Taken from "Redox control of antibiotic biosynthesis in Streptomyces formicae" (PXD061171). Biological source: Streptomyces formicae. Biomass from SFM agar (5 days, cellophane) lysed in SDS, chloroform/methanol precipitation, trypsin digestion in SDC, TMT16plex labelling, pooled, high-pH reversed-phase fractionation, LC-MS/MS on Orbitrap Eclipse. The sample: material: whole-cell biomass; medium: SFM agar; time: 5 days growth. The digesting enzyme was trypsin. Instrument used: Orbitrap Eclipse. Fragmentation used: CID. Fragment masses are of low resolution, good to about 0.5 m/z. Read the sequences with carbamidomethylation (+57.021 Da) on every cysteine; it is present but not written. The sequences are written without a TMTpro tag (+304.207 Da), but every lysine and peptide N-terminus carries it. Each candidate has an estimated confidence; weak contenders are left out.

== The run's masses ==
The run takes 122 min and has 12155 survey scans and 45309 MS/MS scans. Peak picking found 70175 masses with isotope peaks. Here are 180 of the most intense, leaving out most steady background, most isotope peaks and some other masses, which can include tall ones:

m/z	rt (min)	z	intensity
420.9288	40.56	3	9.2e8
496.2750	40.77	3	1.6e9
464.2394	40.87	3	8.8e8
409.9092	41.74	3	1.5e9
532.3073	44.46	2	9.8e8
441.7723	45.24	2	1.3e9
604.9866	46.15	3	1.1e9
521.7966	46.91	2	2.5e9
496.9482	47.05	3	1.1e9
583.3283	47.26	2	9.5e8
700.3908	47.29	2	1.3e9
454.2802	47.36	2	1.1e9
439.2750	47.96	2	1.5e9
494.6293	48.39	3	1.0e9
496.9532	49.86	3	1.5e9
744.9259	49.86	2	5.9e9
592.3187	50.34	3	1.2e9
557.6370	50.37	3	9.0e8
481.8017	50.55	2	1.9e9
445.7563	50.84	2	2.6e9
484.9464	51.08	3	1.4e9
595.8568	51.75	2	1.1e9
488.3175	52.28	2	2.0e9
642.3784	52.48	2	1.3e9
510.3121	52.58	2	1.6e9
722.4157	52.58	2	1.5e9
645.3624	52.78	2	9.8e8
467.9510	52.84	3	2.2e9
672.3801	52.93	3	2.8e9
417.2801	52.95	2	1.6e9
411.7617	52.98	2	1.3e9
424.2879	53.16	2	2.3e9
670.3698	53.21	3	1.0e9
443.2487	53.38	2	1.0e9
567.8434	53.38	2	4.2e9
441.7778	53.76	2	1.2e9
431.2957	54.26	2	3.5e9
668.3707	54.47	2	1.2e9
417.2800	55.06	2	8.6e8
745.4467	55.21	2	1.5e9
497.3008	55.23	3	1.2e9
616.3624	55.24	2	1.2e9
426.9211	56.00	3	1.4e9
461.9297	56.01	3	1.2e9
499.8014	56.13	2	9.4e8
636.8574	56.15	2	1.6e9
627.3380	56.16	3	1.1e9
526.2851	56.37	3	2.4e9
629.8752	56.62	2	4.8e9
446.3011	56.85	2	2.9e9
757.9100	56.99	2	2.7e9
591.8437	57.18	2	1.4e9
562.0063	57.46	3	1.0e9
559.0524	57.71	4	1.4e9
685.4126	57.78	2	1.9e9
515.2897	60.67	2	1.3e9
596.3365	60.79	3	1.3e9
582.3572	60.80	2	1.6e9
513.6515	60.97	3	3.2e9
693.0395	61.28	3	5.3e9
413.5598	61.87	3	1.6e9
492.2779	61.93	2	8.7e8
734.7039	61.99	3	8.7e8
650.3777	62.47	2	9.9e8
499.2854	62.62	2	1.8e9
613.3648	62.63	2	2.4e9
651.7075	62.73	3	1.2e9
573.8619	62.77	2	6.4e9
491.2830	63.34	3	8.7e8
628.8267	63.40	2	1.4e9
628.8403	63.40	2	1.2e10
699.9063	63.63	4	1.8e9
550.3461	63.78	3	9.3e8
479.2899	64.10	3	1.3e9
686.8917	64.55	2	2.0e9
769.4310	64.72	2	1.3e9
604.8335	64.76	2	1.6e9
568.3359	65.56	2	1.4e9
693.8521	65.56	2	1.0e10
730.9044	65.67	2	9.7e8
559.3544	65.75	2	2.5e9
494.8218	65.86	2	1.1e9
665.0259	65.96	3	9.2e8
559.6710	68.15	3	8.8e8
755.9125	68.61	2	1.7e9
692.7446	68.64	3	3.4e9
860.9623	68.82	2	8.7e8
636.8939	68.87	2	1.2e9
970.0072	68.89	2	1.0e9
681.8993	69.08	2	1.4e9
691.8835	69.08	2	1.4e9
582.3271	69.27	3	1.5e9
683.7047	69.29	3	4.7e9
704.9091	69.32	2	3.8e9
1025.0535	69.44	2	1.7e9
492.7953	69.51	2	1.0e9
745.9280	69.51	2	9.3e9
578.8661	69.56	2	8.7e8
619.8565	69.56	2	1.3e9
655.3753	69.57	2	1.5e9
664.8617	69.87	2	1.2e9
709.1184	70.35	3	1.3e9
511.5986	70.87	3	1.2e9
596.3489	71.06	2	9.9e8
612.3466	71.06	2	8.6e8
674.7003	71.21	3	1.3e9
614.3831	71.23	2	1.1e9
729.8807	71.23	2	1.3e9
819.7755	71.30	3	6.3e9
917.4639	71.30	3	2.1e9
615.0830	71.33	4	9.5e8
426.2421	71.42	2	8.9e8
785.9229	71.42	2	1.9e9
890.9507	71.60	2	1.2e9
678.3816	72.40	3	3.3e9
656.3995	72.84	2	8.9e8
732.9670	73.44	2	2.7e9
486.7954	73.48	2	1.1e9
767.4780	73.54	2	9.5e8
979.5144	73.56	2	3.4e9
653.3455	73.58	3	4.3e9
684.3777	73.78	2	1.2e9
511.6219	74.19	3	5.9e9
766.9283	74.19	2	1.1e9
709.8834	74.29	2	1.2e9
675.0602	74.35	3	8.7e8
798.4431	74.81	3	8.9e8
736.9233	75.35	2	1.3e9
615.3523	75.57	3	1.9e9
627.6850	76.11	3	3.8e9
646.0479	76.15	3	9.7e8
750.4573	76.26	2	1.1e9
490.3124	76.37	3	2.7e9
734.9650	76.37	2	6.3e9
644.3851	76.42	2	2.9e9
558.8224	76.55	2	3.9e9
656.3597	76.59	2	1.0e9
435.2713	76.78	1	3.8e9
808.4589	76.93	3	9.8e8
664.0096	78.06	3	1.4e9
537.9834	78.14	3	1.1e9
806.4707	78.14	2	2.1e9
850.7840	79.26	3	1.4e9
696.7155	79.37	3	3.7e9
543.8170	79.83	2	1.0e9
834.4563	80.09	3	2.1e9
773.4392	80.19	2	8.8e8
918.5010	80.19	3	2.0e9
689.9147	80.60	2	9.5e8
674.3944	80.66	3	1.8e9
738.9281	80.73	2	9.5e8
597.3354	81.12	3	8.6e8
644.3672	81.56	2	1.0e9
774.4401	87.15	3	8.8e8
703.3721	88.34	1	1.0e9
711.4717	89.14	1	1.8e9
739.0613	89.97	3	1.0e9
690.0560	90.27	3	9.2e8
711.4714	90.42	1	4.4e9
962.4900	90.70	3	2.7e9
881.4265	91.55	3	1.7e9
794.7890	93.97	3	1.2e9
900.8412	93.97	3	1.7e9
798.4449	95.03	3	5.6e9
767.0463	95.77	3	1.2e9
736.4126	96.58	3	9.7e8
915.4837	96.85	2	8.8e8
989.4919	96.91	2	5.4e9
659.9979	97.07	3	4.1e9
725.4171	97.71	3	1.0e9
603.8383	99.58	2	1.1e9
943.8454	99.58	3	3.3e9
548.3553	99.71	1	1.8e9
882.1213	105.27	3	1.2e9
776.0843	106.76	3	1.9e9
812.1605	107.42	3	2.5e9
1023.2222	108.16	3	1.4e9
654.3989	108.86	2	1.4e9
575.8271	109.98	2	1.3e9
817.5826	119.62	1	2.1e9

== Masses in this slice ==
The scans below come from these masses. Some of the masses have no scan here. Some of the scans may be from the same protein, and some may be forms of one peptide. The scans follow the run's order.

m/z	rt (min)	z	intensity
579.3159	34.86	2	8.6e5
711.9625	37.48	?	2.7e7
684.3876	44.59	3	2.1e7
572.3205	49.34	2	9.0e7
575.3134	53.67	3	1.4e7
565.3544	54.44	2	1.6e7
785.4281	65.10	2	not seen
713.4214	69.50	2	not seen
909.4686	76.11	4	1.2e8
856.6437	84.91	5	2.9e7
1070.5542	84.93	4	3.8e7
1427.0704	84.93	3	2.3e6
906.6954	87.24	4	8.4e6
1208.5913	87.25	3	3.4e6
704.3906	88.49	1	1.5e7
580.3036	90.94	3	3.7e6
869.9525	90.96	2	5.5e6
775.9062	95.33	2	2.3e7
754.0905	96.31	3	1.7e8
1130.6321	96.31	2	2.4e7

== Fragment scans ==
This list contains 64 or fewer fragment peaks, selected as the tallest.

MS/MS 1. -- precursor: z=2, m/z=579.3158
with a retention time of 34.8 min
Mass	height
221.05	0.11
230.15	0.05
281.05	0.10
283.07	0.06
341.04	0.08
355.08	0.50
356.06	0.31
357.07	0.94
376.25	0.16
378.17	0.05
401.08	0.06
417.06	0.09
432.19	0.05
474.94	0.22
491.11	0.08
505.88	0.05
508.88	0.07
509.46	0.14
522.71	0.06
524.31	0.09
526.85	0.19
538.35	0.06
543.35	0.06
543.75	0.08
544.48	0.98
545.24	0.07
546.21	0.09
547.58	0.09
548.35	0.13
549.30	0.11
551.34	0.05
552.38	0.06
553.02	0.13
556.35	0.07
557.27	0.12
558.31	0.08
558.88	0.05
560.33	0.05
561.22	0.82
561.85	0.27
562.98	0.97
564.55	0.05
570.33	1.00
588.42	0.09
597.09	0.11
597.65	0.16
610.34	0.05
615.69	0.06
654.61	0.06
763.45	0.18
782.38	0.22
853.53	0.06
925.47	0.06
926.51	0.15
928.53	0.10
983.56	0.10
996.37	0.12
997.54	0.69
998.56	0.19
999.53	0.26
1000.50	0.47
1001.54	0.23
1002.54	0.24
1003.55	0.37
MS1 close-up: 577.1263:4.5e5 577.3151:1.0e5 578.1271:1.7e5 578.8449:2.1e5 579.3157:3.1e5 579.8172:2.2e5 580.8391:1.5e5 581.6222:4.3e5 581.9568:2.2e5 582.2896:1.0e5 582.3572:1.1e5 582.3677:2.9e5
Likeliest peptide: ATASGAYGR [90%]
Fragment assignments: [(376.25, "b1"), (378.17, "y3-NH3"), (548.35, "b3"), (570.33, "p-H2O 2+"), (610.34, "y6"), (763.45, "b6"), (782.38, "y8"), (926.51, "b7"), (983.56, "b8")]

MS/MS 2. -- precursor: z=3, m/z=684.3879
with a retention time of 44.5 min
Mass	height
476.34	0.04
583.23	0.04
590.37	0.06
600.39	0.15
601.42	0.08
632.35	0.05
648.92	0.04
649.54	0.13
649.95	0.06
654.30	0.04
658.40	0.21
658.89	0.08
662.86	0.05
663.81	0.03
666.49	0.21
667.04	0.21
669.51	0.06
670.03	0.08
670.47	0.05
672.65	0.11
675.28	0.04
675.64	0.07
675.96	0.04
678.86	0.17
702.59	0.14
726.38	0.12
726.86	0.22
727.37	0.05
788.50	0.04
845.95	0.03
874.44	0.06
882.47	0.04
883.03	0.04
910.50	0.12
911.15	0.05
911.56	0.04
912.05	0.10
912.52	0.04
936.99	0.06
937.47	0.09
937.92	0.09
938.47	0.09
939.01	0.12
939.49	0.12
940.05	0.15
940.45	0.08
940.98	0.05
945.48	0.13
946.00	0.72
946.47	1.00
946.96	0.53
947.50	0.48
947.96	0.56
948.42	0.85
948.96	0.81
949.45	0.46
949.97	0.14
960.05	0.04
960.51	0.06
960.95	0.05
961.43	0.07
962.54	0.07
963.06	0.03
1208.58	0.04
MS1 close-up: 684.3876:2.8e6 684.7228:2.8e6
Likeliest peptide: GNGGPSSTGKPTLNR [90%]
Fragment assignments: [(476.34, "b2"), (590.37, "b4"), (600.39, "y5"), (726.86, "b10 2+"), (788.50, "y13 2+"), (939.49, "b14 2+"), (962.54, "b8")]

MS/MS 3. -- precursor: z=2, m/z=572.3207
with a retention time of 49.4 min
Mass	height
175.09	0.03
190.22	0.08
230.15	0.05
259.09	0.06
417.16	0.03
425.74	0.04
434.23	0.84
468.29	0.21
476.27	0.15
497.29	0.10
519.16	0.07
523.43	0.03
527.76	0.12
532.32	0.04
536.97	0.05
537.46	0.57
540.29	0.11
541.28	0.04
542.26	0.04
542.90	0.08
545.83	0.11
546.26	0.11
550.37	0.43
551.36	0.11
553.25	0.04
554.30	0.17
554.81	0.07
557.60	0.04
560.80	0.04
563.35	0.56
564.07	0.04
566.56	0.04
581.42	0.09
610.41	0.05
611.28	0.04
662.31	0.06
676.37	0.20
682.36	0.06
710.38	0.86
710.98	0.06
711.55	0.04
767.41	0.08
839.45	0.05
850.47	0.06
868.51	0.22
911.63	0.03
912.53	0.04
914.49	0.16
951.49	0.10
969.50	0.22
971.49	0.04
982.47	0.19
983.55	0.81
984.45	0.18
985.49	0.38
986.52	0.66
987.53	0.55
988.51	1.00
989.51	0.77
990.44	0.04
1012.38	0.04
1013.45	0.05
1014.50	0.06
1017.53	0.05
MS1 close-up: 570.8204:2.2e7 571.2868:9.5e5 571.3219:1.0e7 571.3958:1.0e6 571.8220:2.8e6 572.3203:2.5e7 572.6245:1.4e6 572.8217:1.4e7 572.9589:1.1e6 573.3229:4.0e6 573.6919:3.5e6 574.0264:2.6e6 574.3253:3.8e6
Likeliest peptide: YLEGTTR [99%]
Fragment assignments: [(175.09, "y1"), (259.09, "y2-NH3"), (417.16, "y4-NH3"), (434.23, "y4"), (468.29, "b1"), (546.26, "y5-NH3"), (581.42, "b2"), (676.37, "y6"), (682.36, "a3"), (710.38, "b3"), (767.41, "b4"), (850.47, "b5-H2O"), (868.51, "b5"), (951.49, "b6-H2O"), (969.50, "b6")]

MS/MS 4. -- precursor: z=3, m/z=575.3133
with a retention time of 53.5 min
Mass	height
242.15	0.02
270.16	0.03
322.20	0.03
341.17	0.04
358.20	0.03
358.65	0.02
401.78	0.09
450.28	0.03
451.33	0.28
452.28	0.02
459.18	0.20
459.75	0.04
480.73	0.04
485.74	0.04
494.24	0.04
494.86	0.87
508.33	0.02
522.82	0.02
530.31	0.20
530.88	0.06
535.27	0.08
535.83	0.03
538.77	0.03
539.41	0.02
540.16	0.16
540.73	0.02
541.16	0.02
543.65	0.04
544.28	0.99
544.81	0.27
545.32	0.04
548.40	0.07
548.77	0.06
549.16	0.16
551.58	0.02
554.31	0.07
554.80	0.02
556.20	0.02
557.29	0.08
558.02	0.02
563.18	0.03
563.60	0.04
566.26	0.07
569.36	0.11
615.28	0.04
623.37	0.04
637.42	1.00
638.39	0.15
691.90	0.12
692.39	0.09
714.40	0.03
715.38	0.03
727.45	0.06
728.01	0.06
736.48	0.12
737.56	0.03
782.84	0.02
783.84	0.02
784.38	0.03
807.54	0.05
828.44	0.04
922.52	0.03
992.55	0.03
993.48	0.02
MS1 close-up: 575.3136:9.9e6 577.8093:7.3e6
Likeliest peptide: GSEHSDAVWK [99%]
Fragment assignments: [(401.78, "b5 2+"), (451.33, "y1"), (452.28, "y1 isotope"), (459.18, "b6 2+"), (494.86, "b7 2+"), (535.27, "b8-H2O 2+"), (544.28, "b8 2+"), (569.36, "p-H2O 3+"), (637.42, "y2"), (715.38, "b4"), (736.48, "y3"), (737.56, "y3 isotope"), (807.54, "y4"), (922.52, "y5")]

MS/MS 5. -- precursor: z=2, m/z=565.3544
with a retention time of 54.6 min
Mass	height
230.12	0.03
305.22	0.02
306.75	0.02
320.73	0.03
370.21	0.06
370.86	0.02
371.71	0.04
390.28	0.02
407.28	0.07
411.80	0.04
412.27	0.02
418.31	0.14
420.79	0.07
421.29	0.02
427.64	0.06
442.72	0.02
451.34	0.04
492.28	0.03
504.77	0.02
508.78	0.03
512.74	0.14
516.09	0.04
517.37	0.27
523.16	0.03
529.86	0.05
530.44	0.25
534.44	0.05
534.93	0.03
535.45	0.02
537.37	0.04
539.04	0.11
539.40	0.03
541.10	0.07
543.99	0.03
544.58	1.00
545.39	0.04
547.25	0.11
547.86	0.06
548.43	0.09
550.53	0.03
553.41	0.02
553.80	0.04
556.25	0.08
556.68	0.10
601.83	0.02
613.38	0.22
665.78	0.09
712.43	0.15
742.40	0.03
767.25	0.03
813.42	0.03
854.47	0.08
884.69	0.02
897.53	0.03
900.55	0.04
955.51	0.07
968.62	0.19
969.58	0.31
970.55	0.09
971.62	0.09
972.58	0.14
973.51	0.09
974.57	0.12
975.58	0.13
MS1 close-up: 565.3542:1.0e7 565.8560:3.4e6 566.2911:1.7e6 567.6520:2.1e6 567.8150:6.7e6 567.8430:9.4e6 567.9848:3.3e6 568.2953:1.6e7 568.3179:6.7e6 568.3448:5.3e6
Likeliest peptide: LVPAGAAAR [99%]
Fragment assignments: [(370.21, "y4-H2O"), (390.28, "a1"), (418.31, "b1"), (517.37, "b2"), (556.68, "p-H2O 2+"), (613.38, "y7"), (712.43, "y8"), (742.40, "b5"), (884.69, "b7"), (955.51, "b8")]

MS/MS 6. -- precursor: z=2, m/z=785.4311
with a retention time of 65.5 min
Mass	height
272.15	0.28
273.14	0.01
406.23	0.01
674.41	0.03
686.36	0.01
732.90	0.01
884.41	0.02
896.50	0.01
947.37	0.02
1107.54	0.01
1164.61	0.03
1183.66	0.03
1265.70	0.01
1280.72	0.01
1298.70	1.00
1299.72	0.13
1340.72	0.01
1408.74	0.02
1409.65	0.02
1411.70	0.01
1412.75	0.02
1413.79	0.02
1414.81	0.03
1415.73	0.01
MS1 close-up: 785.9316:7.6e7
Likeliest peptide: TGPNPLGLEDPR [99%]
Fragment assignments: [(272.15, "y2"), (406.23, "b1"), (674.41, "b4"), (884.41, "b6"), (1164.61, "y11"), (1183.66, "b9"), (1280.72, "b10-H2O"), (1298.70, "b10"), (1299.72, "b10 isotope")]

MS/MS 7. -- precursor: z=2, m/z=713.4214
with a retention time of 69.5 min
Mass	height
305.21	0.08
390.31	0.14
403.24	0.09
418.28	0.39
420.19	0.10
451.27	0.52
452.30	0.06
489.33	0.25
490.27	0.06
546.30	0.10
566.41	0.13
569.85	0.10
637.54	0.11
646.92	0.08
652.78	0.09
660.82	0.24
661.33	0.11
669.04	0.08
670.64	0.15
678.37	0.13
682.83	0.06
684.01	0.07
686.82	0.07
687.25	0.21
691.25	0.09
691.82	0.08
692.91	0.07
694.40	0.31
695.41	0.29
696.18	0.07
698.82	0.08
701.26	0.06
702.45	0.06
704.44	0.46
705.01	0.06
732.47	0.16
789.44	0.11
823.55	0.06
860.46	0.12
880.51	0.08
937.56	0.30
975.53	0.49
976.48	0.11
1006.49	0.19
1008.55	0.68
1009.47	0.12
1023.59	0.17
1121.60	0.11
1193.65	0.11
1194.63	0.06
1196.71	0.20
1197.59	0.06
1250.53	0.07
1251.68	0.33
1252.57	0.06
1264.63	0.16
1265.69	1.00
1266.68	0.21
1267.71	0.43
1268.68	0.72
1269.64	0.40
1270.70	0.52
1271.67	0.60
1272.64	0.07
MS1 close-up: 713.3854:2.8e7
Likeliest peptide: IAGWGADK [99%]
Fragment assignments: [(390.31, "a1"), (418.28, "b1"), (451.27, "y1"), (452.30, "y1 isotope"), (489.33, "b2"), (490.27, "b2 isotope"), (546.30, "b3"), (566.41, "y2"), (637.54, "y3"), (694.40, "y4"), (704.44, "p-H2O 2+"), (732.47, "b4"), (789.44, "b5"), (860.46, "b6"), (880.51, "y5"), (937.56, "y6"), (975.53, "b7"), (976.48, "b7 isotope"), (1008.55, "y7"), (1009.47, "y7 isotope")]

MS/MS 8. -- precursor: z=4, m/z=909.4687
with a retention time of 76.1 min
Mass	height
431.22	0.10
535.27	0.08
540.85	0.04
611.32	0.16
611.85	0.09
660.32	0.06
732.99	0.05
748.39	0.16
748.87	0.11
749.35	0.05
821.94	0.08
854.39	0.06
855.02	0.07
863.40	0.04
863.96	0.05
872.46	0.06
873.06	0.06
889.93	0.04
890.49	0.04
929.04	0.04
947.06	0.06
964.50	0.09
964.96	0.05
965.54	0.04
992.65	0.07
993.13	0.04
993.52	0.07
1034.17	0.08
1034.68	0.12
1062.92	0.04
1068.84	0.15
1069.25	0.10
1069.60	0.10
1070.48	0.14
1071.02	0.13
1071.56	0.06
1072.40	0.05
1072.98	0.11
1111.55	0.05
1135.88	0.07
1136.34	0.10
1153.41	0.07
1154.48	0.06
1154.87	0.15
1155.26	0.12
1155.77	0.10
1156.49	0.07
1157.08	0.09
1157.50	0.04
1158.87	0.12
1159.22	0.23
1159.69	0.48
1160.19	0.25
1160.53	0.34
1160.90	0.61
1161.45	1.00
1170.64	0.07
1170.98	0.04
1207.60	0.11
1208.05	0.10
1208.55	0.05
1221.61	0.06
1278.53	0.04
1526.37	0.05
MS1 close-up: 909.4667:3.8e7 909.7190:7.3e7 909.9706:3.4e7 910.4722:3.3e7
Likeliest peptide: DDKLNEGDFTIAGWGADKEGGDQQR [99%]
Fragment assignments: [(431.22, "y3"), (535.27, "b2"), (540.85, "b4 2+"), (611.32, "y8 2+"), (660.32, "y6"), (732.99, "y11 2+"), (748.39, "b8 2+"), (821.94, "b9 2+"), (854.39, "y13 2+"), (872.46, "b10 2+"), (889.93, "y14 2+"), (929.04, "b11 2+"), (964.50, "b12 2+"), (993.13, "b13 2+"), (1069.25, "b22 3+"), (1070.48, "y17 2+"), (1072.98, "y24 3+"), (1207.60, "b17 2+"), (1221.61, "y8")]

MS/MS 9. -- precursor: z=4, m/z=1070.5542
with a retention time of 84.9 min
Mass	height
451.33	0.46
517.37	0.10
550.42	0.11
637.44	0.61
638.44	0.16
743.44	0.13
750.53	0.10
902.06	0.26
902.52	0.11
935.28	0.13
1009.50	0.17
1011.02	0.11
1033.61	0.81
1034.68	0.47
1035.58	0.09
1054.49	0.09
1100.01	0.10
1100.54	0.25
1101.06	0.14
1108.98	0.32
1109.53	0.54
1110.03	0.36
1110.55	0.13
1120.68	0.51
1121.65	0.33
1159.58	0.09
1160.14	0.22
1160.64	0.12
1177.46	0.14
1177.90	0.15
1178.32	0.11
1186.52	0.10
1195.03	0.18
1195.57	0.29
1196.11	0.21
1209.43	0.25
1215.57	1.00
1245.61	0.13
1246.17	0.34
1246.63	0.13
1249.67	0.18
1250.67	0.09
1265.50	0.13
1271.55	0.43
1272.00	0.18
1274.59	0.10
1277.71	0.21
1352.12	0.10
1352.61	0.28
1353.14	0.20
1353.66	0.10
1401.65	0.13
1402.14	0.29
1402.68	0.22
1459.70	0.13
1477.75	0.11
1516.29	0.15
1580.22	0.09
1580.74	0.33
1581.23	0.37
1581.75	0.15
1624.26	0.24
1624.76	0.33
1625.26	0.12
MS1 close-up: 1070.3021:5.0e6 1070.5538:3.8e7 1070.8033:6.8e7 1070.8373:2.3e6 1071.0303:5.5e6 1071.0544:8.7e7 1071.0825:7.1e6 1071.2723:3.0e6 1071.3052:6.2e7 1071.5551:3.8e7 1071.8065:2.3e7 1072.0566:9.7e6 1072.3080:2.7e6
Likeliest peptide: DVVLTAAHCVDGSGDNTSITATGGVVDLESPDAISVK [90%]
Fragment assignments: [(451.33, "y1"), (517.37, "y7 2+"), (550.42, "y2"), (637.44, "y3"), (638.44, "y3 isotope"), (743.44, "b11 2+"), (750.53, "y4"), (1033.61, "y7"), (1034.68, "y7 isotope"), (1100.01, "b19-H2O 2+"), (1109.53, "b19 2+"), (1120.68, "y8"), (1121.65, "y8 isotope"), (1159.58, "b20 2+"), (1195.57, "b21 2+"), (1245.61, "b22 2+"), (1249.67, "y9"), (1250.67, "y9 isotope"), (1271.55, "b9"), (1274.59, "b23 2+"), (1352.12, "b25 2+"), (1402.14, "b26 2+"), (1477.75, "y11"), (1580.74, "b29 2+"), (1624.26, "b30 2+")]

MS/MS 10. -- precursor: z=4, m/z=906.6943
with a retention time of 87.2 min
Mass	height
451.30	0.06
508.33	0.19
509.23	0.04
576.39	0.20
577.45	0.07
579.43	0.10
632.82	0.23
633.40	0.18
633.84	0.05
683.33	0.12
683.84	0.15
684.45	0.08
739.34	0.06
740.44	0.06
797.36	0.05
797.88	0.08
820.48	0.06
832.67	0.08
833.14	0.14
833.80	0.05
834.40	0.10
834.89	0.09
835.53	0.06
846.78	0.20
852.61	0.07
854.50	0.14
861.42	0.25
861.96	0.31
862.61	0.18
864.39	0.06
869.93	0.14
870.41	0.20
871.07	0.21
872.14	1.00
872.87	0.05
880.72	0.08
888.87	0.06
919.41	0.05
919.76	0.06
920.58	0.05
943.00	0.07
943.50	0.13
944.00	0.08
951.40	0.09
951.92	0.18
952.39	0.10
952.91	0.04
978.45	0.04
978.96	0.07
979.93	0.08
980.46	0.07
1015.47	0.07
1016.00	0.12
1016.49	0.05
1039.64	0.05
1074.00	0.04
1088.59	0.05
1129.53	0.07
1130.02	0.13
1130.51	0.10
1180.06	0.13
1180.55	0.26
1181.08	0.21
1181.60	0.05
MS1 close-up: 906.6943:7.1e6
Likeliest peptide: ATVPFVSDADCEAAYGADLTPGEELCAGK at M+1 [99%]
Fragment assignments: [(451.30, "y1"), (508.33, "y2"), (509.23, "y2 isotope"), (576.39, "b3"), (577.45, "b3 isotope"), (579.43, "y3"), (632.82, "y9 2+"), (683.33, "y10 2+"), (739.34, "y4"), (820.48, "b5"), (833.14, "y13 2+"), (834.40, "y5-H2O or b13 2+"), (870.41, "b14 2+"), (919.76, "b6"), (951.92, "b15 2+"), (979.93, "b16 2+"), (1015.47, "b17 2+"), (1130.02, "b19 2+"), (1180.55, "b20 2+")]

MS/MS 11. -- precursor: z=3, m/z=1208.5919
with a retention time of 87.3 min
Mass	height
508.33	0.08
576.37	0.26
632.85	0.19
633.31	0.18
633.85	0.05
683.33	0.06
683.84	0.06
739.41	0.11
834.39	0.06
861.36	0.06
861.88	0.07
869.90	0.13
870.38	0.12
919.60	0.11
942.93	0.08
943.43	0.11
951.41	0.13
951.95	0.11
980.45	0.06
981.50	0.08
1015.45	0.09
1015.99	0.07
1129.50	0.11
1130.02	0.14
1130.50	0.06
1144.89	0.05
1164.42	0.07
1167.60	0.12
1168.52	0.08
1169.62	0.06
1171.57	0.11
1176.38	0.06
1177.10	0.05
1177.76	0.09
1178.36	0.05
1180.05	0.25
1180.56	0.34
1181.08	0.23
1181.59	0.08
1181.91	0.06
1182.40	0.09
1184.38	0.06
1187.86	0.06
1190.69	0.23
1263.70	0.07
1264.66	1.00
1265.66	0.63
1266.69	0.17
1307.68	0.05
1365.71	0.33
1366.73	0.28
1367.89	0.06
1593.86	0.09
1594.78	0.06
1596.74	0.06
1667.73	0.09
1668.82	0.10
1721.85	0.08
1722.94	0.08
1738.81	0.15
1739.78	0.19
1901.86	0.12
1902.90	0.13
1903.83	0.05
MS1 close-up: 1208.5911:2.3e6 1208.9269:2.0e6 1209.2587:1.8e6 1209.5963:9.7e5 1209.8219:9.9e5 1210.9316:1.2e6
Likeliest peptide: ATVPFVSDADCEAAYGADLTPGEELCAGK at M+1 [99%]
Fragment assignments: [(508.33, "y2"), (576.37, "b3"), (632.85, "y9 2+"), (683.33, "y10 2+"), (739.41, "y4"), (869.90, "b14 2+"), (919.60, "b6"), (943.43, "y15 2+"), (951.41, "b15 2+"), (980.45, "b16 2+"), (981.50, "y6"), (1015.45, "b17 2+"), (1130.02, "b19 2+"), (1167.60, "y8"), (1168.52, "y8 isotope"), (1180.56, "b20 2+"), (1264.66, "y9"), (1265.66, "y9 isotope"), (1307.68, "b10"), (1365.71, "y10"), (1366.73, "y10 isotope"), (1593.86, "y12"), (1594.78, "y12 isotope"), (1596.74, "b12"), (1667.73, "b13"), (1668.82, "b13 isotope"), (1721.85, "y14"), (1722.94, "y14 isotope"), (1738.81, "b14"), (1739.78, "b14 isotope"), (1901.86, "b15"), (1902.90, "b15 isotope")]

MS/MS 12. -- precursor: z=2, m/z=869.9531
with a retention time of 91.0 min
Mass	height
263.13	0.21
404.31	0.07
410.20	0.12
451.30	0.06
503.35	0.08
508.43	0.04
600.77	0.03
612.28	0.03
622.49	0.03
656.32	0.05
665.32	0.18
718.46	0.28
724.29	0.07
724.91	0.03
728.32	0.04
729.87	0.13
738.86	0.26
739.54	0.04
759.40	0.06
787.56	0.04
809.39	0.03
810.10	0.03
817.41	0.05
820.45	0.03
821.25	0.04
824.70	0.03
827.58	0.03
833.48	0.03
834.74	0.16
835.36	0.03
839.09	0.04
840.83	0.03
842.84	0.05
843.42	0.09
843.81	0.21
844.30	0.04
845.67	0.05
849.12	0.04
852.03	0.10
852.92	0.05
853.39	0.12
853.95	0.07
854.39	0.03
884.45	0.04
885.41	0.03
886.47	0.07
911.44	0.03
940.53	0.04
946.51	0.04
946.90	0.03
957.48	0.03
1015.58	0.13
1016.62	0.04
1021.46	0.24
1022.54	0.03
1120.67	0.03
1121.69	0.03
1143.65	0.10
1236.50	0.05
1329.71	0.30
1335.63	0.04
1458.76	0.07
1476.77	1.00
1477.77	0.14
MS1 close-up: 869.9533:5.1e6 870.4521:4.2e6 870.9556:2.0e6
Likeliest peptide: VVGGTPAEQGEFPF [99%]
Fragment assignments: [(263.13, "y2"), (404.31, "b1"), (410.20, "y3"), (503.35, "b2"), (718.46, "b5"), (724.29, "y6"), (787.56, "a6"), (835.36, "y7-H2O"), (853.39, "y7"), (886.47, "b7"), (1015.58, "b8"), (1016.62, "b8 isotope"), (1021.46, "y9"), (1022.54, "y9 isotope"), (1143.65, "b9"), (1236.50, "y12"), (1329.71, "b11"), (1335.63, "y13"), (1458.76, "b12-H2O"), (1476.77, "b12"), (1477.77, "b12 isotope")]

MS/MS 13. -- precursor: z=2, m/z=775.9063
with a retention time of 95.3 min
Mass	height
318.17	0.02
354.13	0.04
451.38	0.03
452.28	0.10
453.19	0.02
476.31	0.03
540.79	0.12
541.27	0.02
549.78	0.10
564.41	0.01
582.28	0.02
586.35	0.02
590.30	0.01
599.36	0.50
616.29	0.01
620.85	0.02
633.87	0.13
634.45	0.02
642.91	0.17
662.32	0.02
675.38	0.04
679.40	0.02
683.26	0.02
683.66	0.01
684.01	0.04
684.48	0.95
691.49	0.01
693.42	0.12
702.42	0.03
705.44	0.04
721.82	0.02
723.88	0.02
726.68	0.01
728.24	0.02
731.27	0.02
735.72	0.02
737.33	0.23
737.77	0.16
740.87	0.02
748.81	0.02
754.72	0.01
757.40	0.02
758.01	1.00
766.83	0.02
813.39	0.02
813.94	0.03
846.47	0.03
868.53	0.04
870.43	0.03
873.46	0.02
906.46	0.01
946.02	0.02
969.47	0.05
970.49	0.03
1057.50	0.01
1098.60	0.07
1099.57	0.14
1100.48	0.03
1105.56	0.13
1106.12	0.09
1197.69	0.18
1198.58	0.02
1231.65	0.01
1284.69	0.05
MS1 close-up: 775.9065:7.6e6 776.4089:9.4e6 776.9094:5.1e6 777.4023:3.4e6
Likeliest peptide: FPGVYTEVSTF [90%]
Fragment assignments: [(354.13, "y3"), (452.28, "b1"), (582.28, "y5"), (683.26, "y6"), (705.44, "b4"), (766.83, "p-H2O 2+"), (846.47, "y7"), (868.53, "b5"), (969.47, "b6"), (970.49, "b6 isotope"), (1098.60, "b7"), (1099.57, "y10"), (1100.48, "y10 isotope"), (1197.69, "b8"), (1198.58, "b8 isotope"), (1284.69, "b9")]

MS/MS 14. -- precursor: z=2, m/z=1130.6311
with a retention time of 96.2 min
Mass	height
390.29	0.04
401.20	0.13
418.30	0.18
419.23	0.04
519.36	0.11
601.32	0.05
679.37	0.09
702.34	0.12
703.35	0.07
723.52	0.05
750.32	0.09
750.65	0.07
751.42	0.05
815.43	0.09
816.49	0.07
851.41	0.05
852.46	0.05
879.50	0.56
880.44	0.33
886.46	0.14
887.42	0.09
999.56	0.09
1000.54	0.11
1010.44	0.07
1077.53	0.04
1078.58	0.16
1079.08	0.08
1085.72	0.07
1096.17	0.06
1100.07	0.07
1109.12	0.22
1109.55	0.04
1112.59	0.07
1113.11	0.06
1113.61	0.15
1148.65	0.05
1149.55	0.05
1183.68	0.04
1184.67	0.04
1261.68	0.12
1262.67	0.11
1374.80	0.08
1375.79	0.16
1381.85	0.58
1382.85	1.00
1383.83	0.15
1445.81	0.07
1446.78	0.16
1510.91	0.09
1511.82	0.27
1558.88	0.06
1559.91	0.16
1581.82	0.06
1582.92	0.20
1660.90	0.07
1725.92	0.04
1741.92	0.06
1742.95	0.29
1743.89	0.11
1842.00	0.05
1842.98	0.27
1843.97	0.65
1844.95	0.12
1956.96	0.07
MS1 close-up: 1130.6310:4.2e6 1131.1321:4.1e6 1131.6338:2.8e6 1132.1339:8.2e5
Likeliest peptide: LTCAEPTALLALTTVPER [99%]
Fragment assignments: [(390.29, "a1"), (401.20, "y3"), (418.30, "b1"), (419.23, "b1 isotope"), (519.36, "b2"), (601.32, "y5"), (679.37, "b3"), (702.34, "y6"), (703.35, "y6 isotope"), (750.32, "b4"), (815.43, "y7"), (851.41, "a5"), (879.50, "b5"), (880.44, "b5 isotope"), (886.46, "y8"), (887.42, "y8 isotope"), (999.56, "y9"), (1077.53, "b7"), (1112.59, "y10"), (1148.65, "b8"), (1149.55, "b8 isotope"), (1183.68, "y11"), (1261.68, "b9"), (1262.67, "b9 isotope"), (1374.80, "b10"), (1381.85, "y13"), (1445.81, "b11"), (1510.91, "y14"), (1558.88, "b12"), (1581.82, "y15"), (1741.92, "y16"), (1742.95, "b14-H2O"), (1743.89, "b14-H2O isotope"), (1842.00, "b15-H2O"), (1842.98, "y17"), (1956.96, "b16")]

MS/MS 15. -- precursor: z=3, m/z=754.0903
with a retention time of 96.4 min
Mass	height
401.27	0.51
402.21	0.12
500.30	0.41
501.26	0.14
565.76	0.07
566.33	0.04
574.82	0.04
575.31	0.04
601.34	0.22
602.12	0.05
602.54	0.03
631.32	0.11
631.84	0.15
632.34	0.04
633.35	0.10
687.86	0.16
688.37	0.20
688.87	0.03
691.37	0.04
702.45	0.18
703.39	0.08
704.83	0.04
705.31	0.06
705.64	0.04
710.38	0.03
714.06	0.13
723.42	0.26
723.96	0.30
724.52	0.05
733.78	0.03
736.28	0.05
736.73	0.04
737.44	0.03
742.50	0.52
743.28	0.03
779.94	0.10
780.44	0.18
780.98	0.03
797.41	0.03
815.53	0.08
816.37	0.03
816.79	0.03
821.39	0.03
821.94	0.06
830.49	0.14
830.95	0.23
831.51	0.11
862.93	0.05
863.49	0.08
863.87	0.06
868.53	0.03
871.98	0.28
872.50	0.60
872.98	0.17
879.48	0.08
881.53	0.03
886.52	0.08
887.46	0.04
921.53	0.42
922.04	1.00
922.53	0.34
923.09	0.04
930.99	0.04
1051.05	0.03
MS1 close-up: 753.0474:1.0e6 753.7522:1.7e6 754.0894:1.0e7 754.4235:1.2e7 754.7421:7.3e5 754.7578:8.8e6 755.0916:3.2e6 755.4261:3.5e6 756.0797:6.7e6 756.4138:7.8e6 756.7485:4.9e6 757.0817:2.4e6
Same neutral mass as scan 14, in a different charge state and at about the same time. The peaks in common include scan 14's b5, y3, y5, y6, y7 and y8.
Likeliest peptide: LTCAEPTALLALTTVPER [90%]
Fragment assignments: [(401.27, "y3"), (402.21, "y3 isotope"), (500.30, "y4"), (501.26, "y4 isotope"), (601.34, "y5"), (631.32, "b9 2+"), (688.37, "b10 2+"), (702.45, "y6"), (703.39, "y6 isotope"), (723.42, "b11 2+"), (780.44, "b12 2+"), (815.53, "y7"), (816.37, "y7 isotope"), (830.95, "b13 2+"), (868.53, "y8-H2O"), (879.48, "b5"), (886.52, "y8"), (887.46, "y8 isotope"), (922.04, "y17 2+")]

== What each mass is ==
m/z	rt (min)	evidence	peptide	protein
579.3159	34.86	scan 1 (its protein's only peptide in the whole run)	ATASGAYGR	MmpS family membrane protein (A0A291QEX2) (rests on one peptide)
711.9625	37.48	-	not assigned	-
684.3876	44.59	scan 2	GNGGPSSTGKPTLNR	Dioxygenase (A0A291Q2I6)
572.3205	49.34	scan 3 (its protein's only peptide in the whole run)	YLEGTTR	dTDP-4-dehydrohamnose 3,5-epimerase (A0A291Q0Z1) (rests on one peptide)
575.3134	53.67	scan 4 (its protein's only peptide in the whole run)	GSEHSDAVWK	Uncharacterized protein (A0A291QCU4) (rests on one peptide)
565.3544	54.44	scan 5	LVPAGAAAR	Cupin 2 conserved barrel domain-containing protein (A0A291Q295)
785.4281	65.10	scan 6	TGPNPLGLEDPR	Dioxygenase (A0A291Q2I6)
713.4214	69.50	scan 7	IAGWGADK	Trypsin-like protease (A0A291Q5W9)
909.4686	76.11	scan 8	DDKLNEGDFTIAGWGADKEGGDQQR	Trypsin-like protease (A0A291Q5W9)
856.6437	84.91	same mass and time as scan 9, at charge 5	DVVLTAAHCVDGSGDNTSITATGGVVDLESPDAISVK	Trypsin-like protease (A0A291Q5W9)
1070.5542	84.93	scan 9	DVVLTAAHCVDGSGDNTSITATGGVVDLESPDAISVK	Trypsin-like protease (A0A291Q5W9)
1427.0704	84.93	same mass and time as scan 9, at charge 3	DVVLTAAHCVDGSGDNTSITATGGVVDLESPDAISVK	Trypsin-like protease (A0A291Q5W9)
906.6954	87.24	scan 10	ATVPFVSDADCEAAYGADLTPGEELCAGK at M+1	Trypsin-like protease (A0A291Q5W9)
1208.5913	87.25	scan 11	ATVPFVSDADCEAAYGADLTPGEELCAGK at M+1	Trypsin-like protease (A0A291Q5W9)
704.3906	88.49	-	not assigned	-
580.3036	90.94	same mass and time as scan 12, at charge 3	VVGGTPAEQGEFPF	Trypsin-like protease (A0A291Q5W9)
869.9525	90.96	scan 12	VVGGTPAEQGEFPF	Trypsin-like protease (A0A291Q5W9)
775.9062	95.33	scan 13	FPGVYTEVSTF	Trypsin-like protease (A0A291Q5W9)
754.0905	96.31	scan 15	LTCAEPTALLALTTVPER	Cupin 2 conserved barrel domain-containing protein (A0A291Q295)
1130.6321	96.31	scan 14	LTCAEPTALLALTTVPER	Cupin 2 conserved barrel domain-containing protein (A0A291Q295)

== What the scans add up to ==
- Scans 2 and 6: 2 peptides of Dioxygenase (KY5_0687, A0A291Q2I6). These scans cover residues 87-98 and 337-351 of its 504 residues.
- Scans 5, 14 and 15: 2 peptides of Cupin 2 conserved barrel domain-containing protein (KY5_0704, A0A291Q295). These scans cover residues 86-112 of its 124 residues.
- Scans 7, 8, 9, 10, 11, 12 and 13: 6 peptides of Trypsin-like protease (KY5_1984c, A0A291Q5W9). These scans cover residues 55-68, 84-120, 156-180, 185-213 and 256-266 of its 277 residues.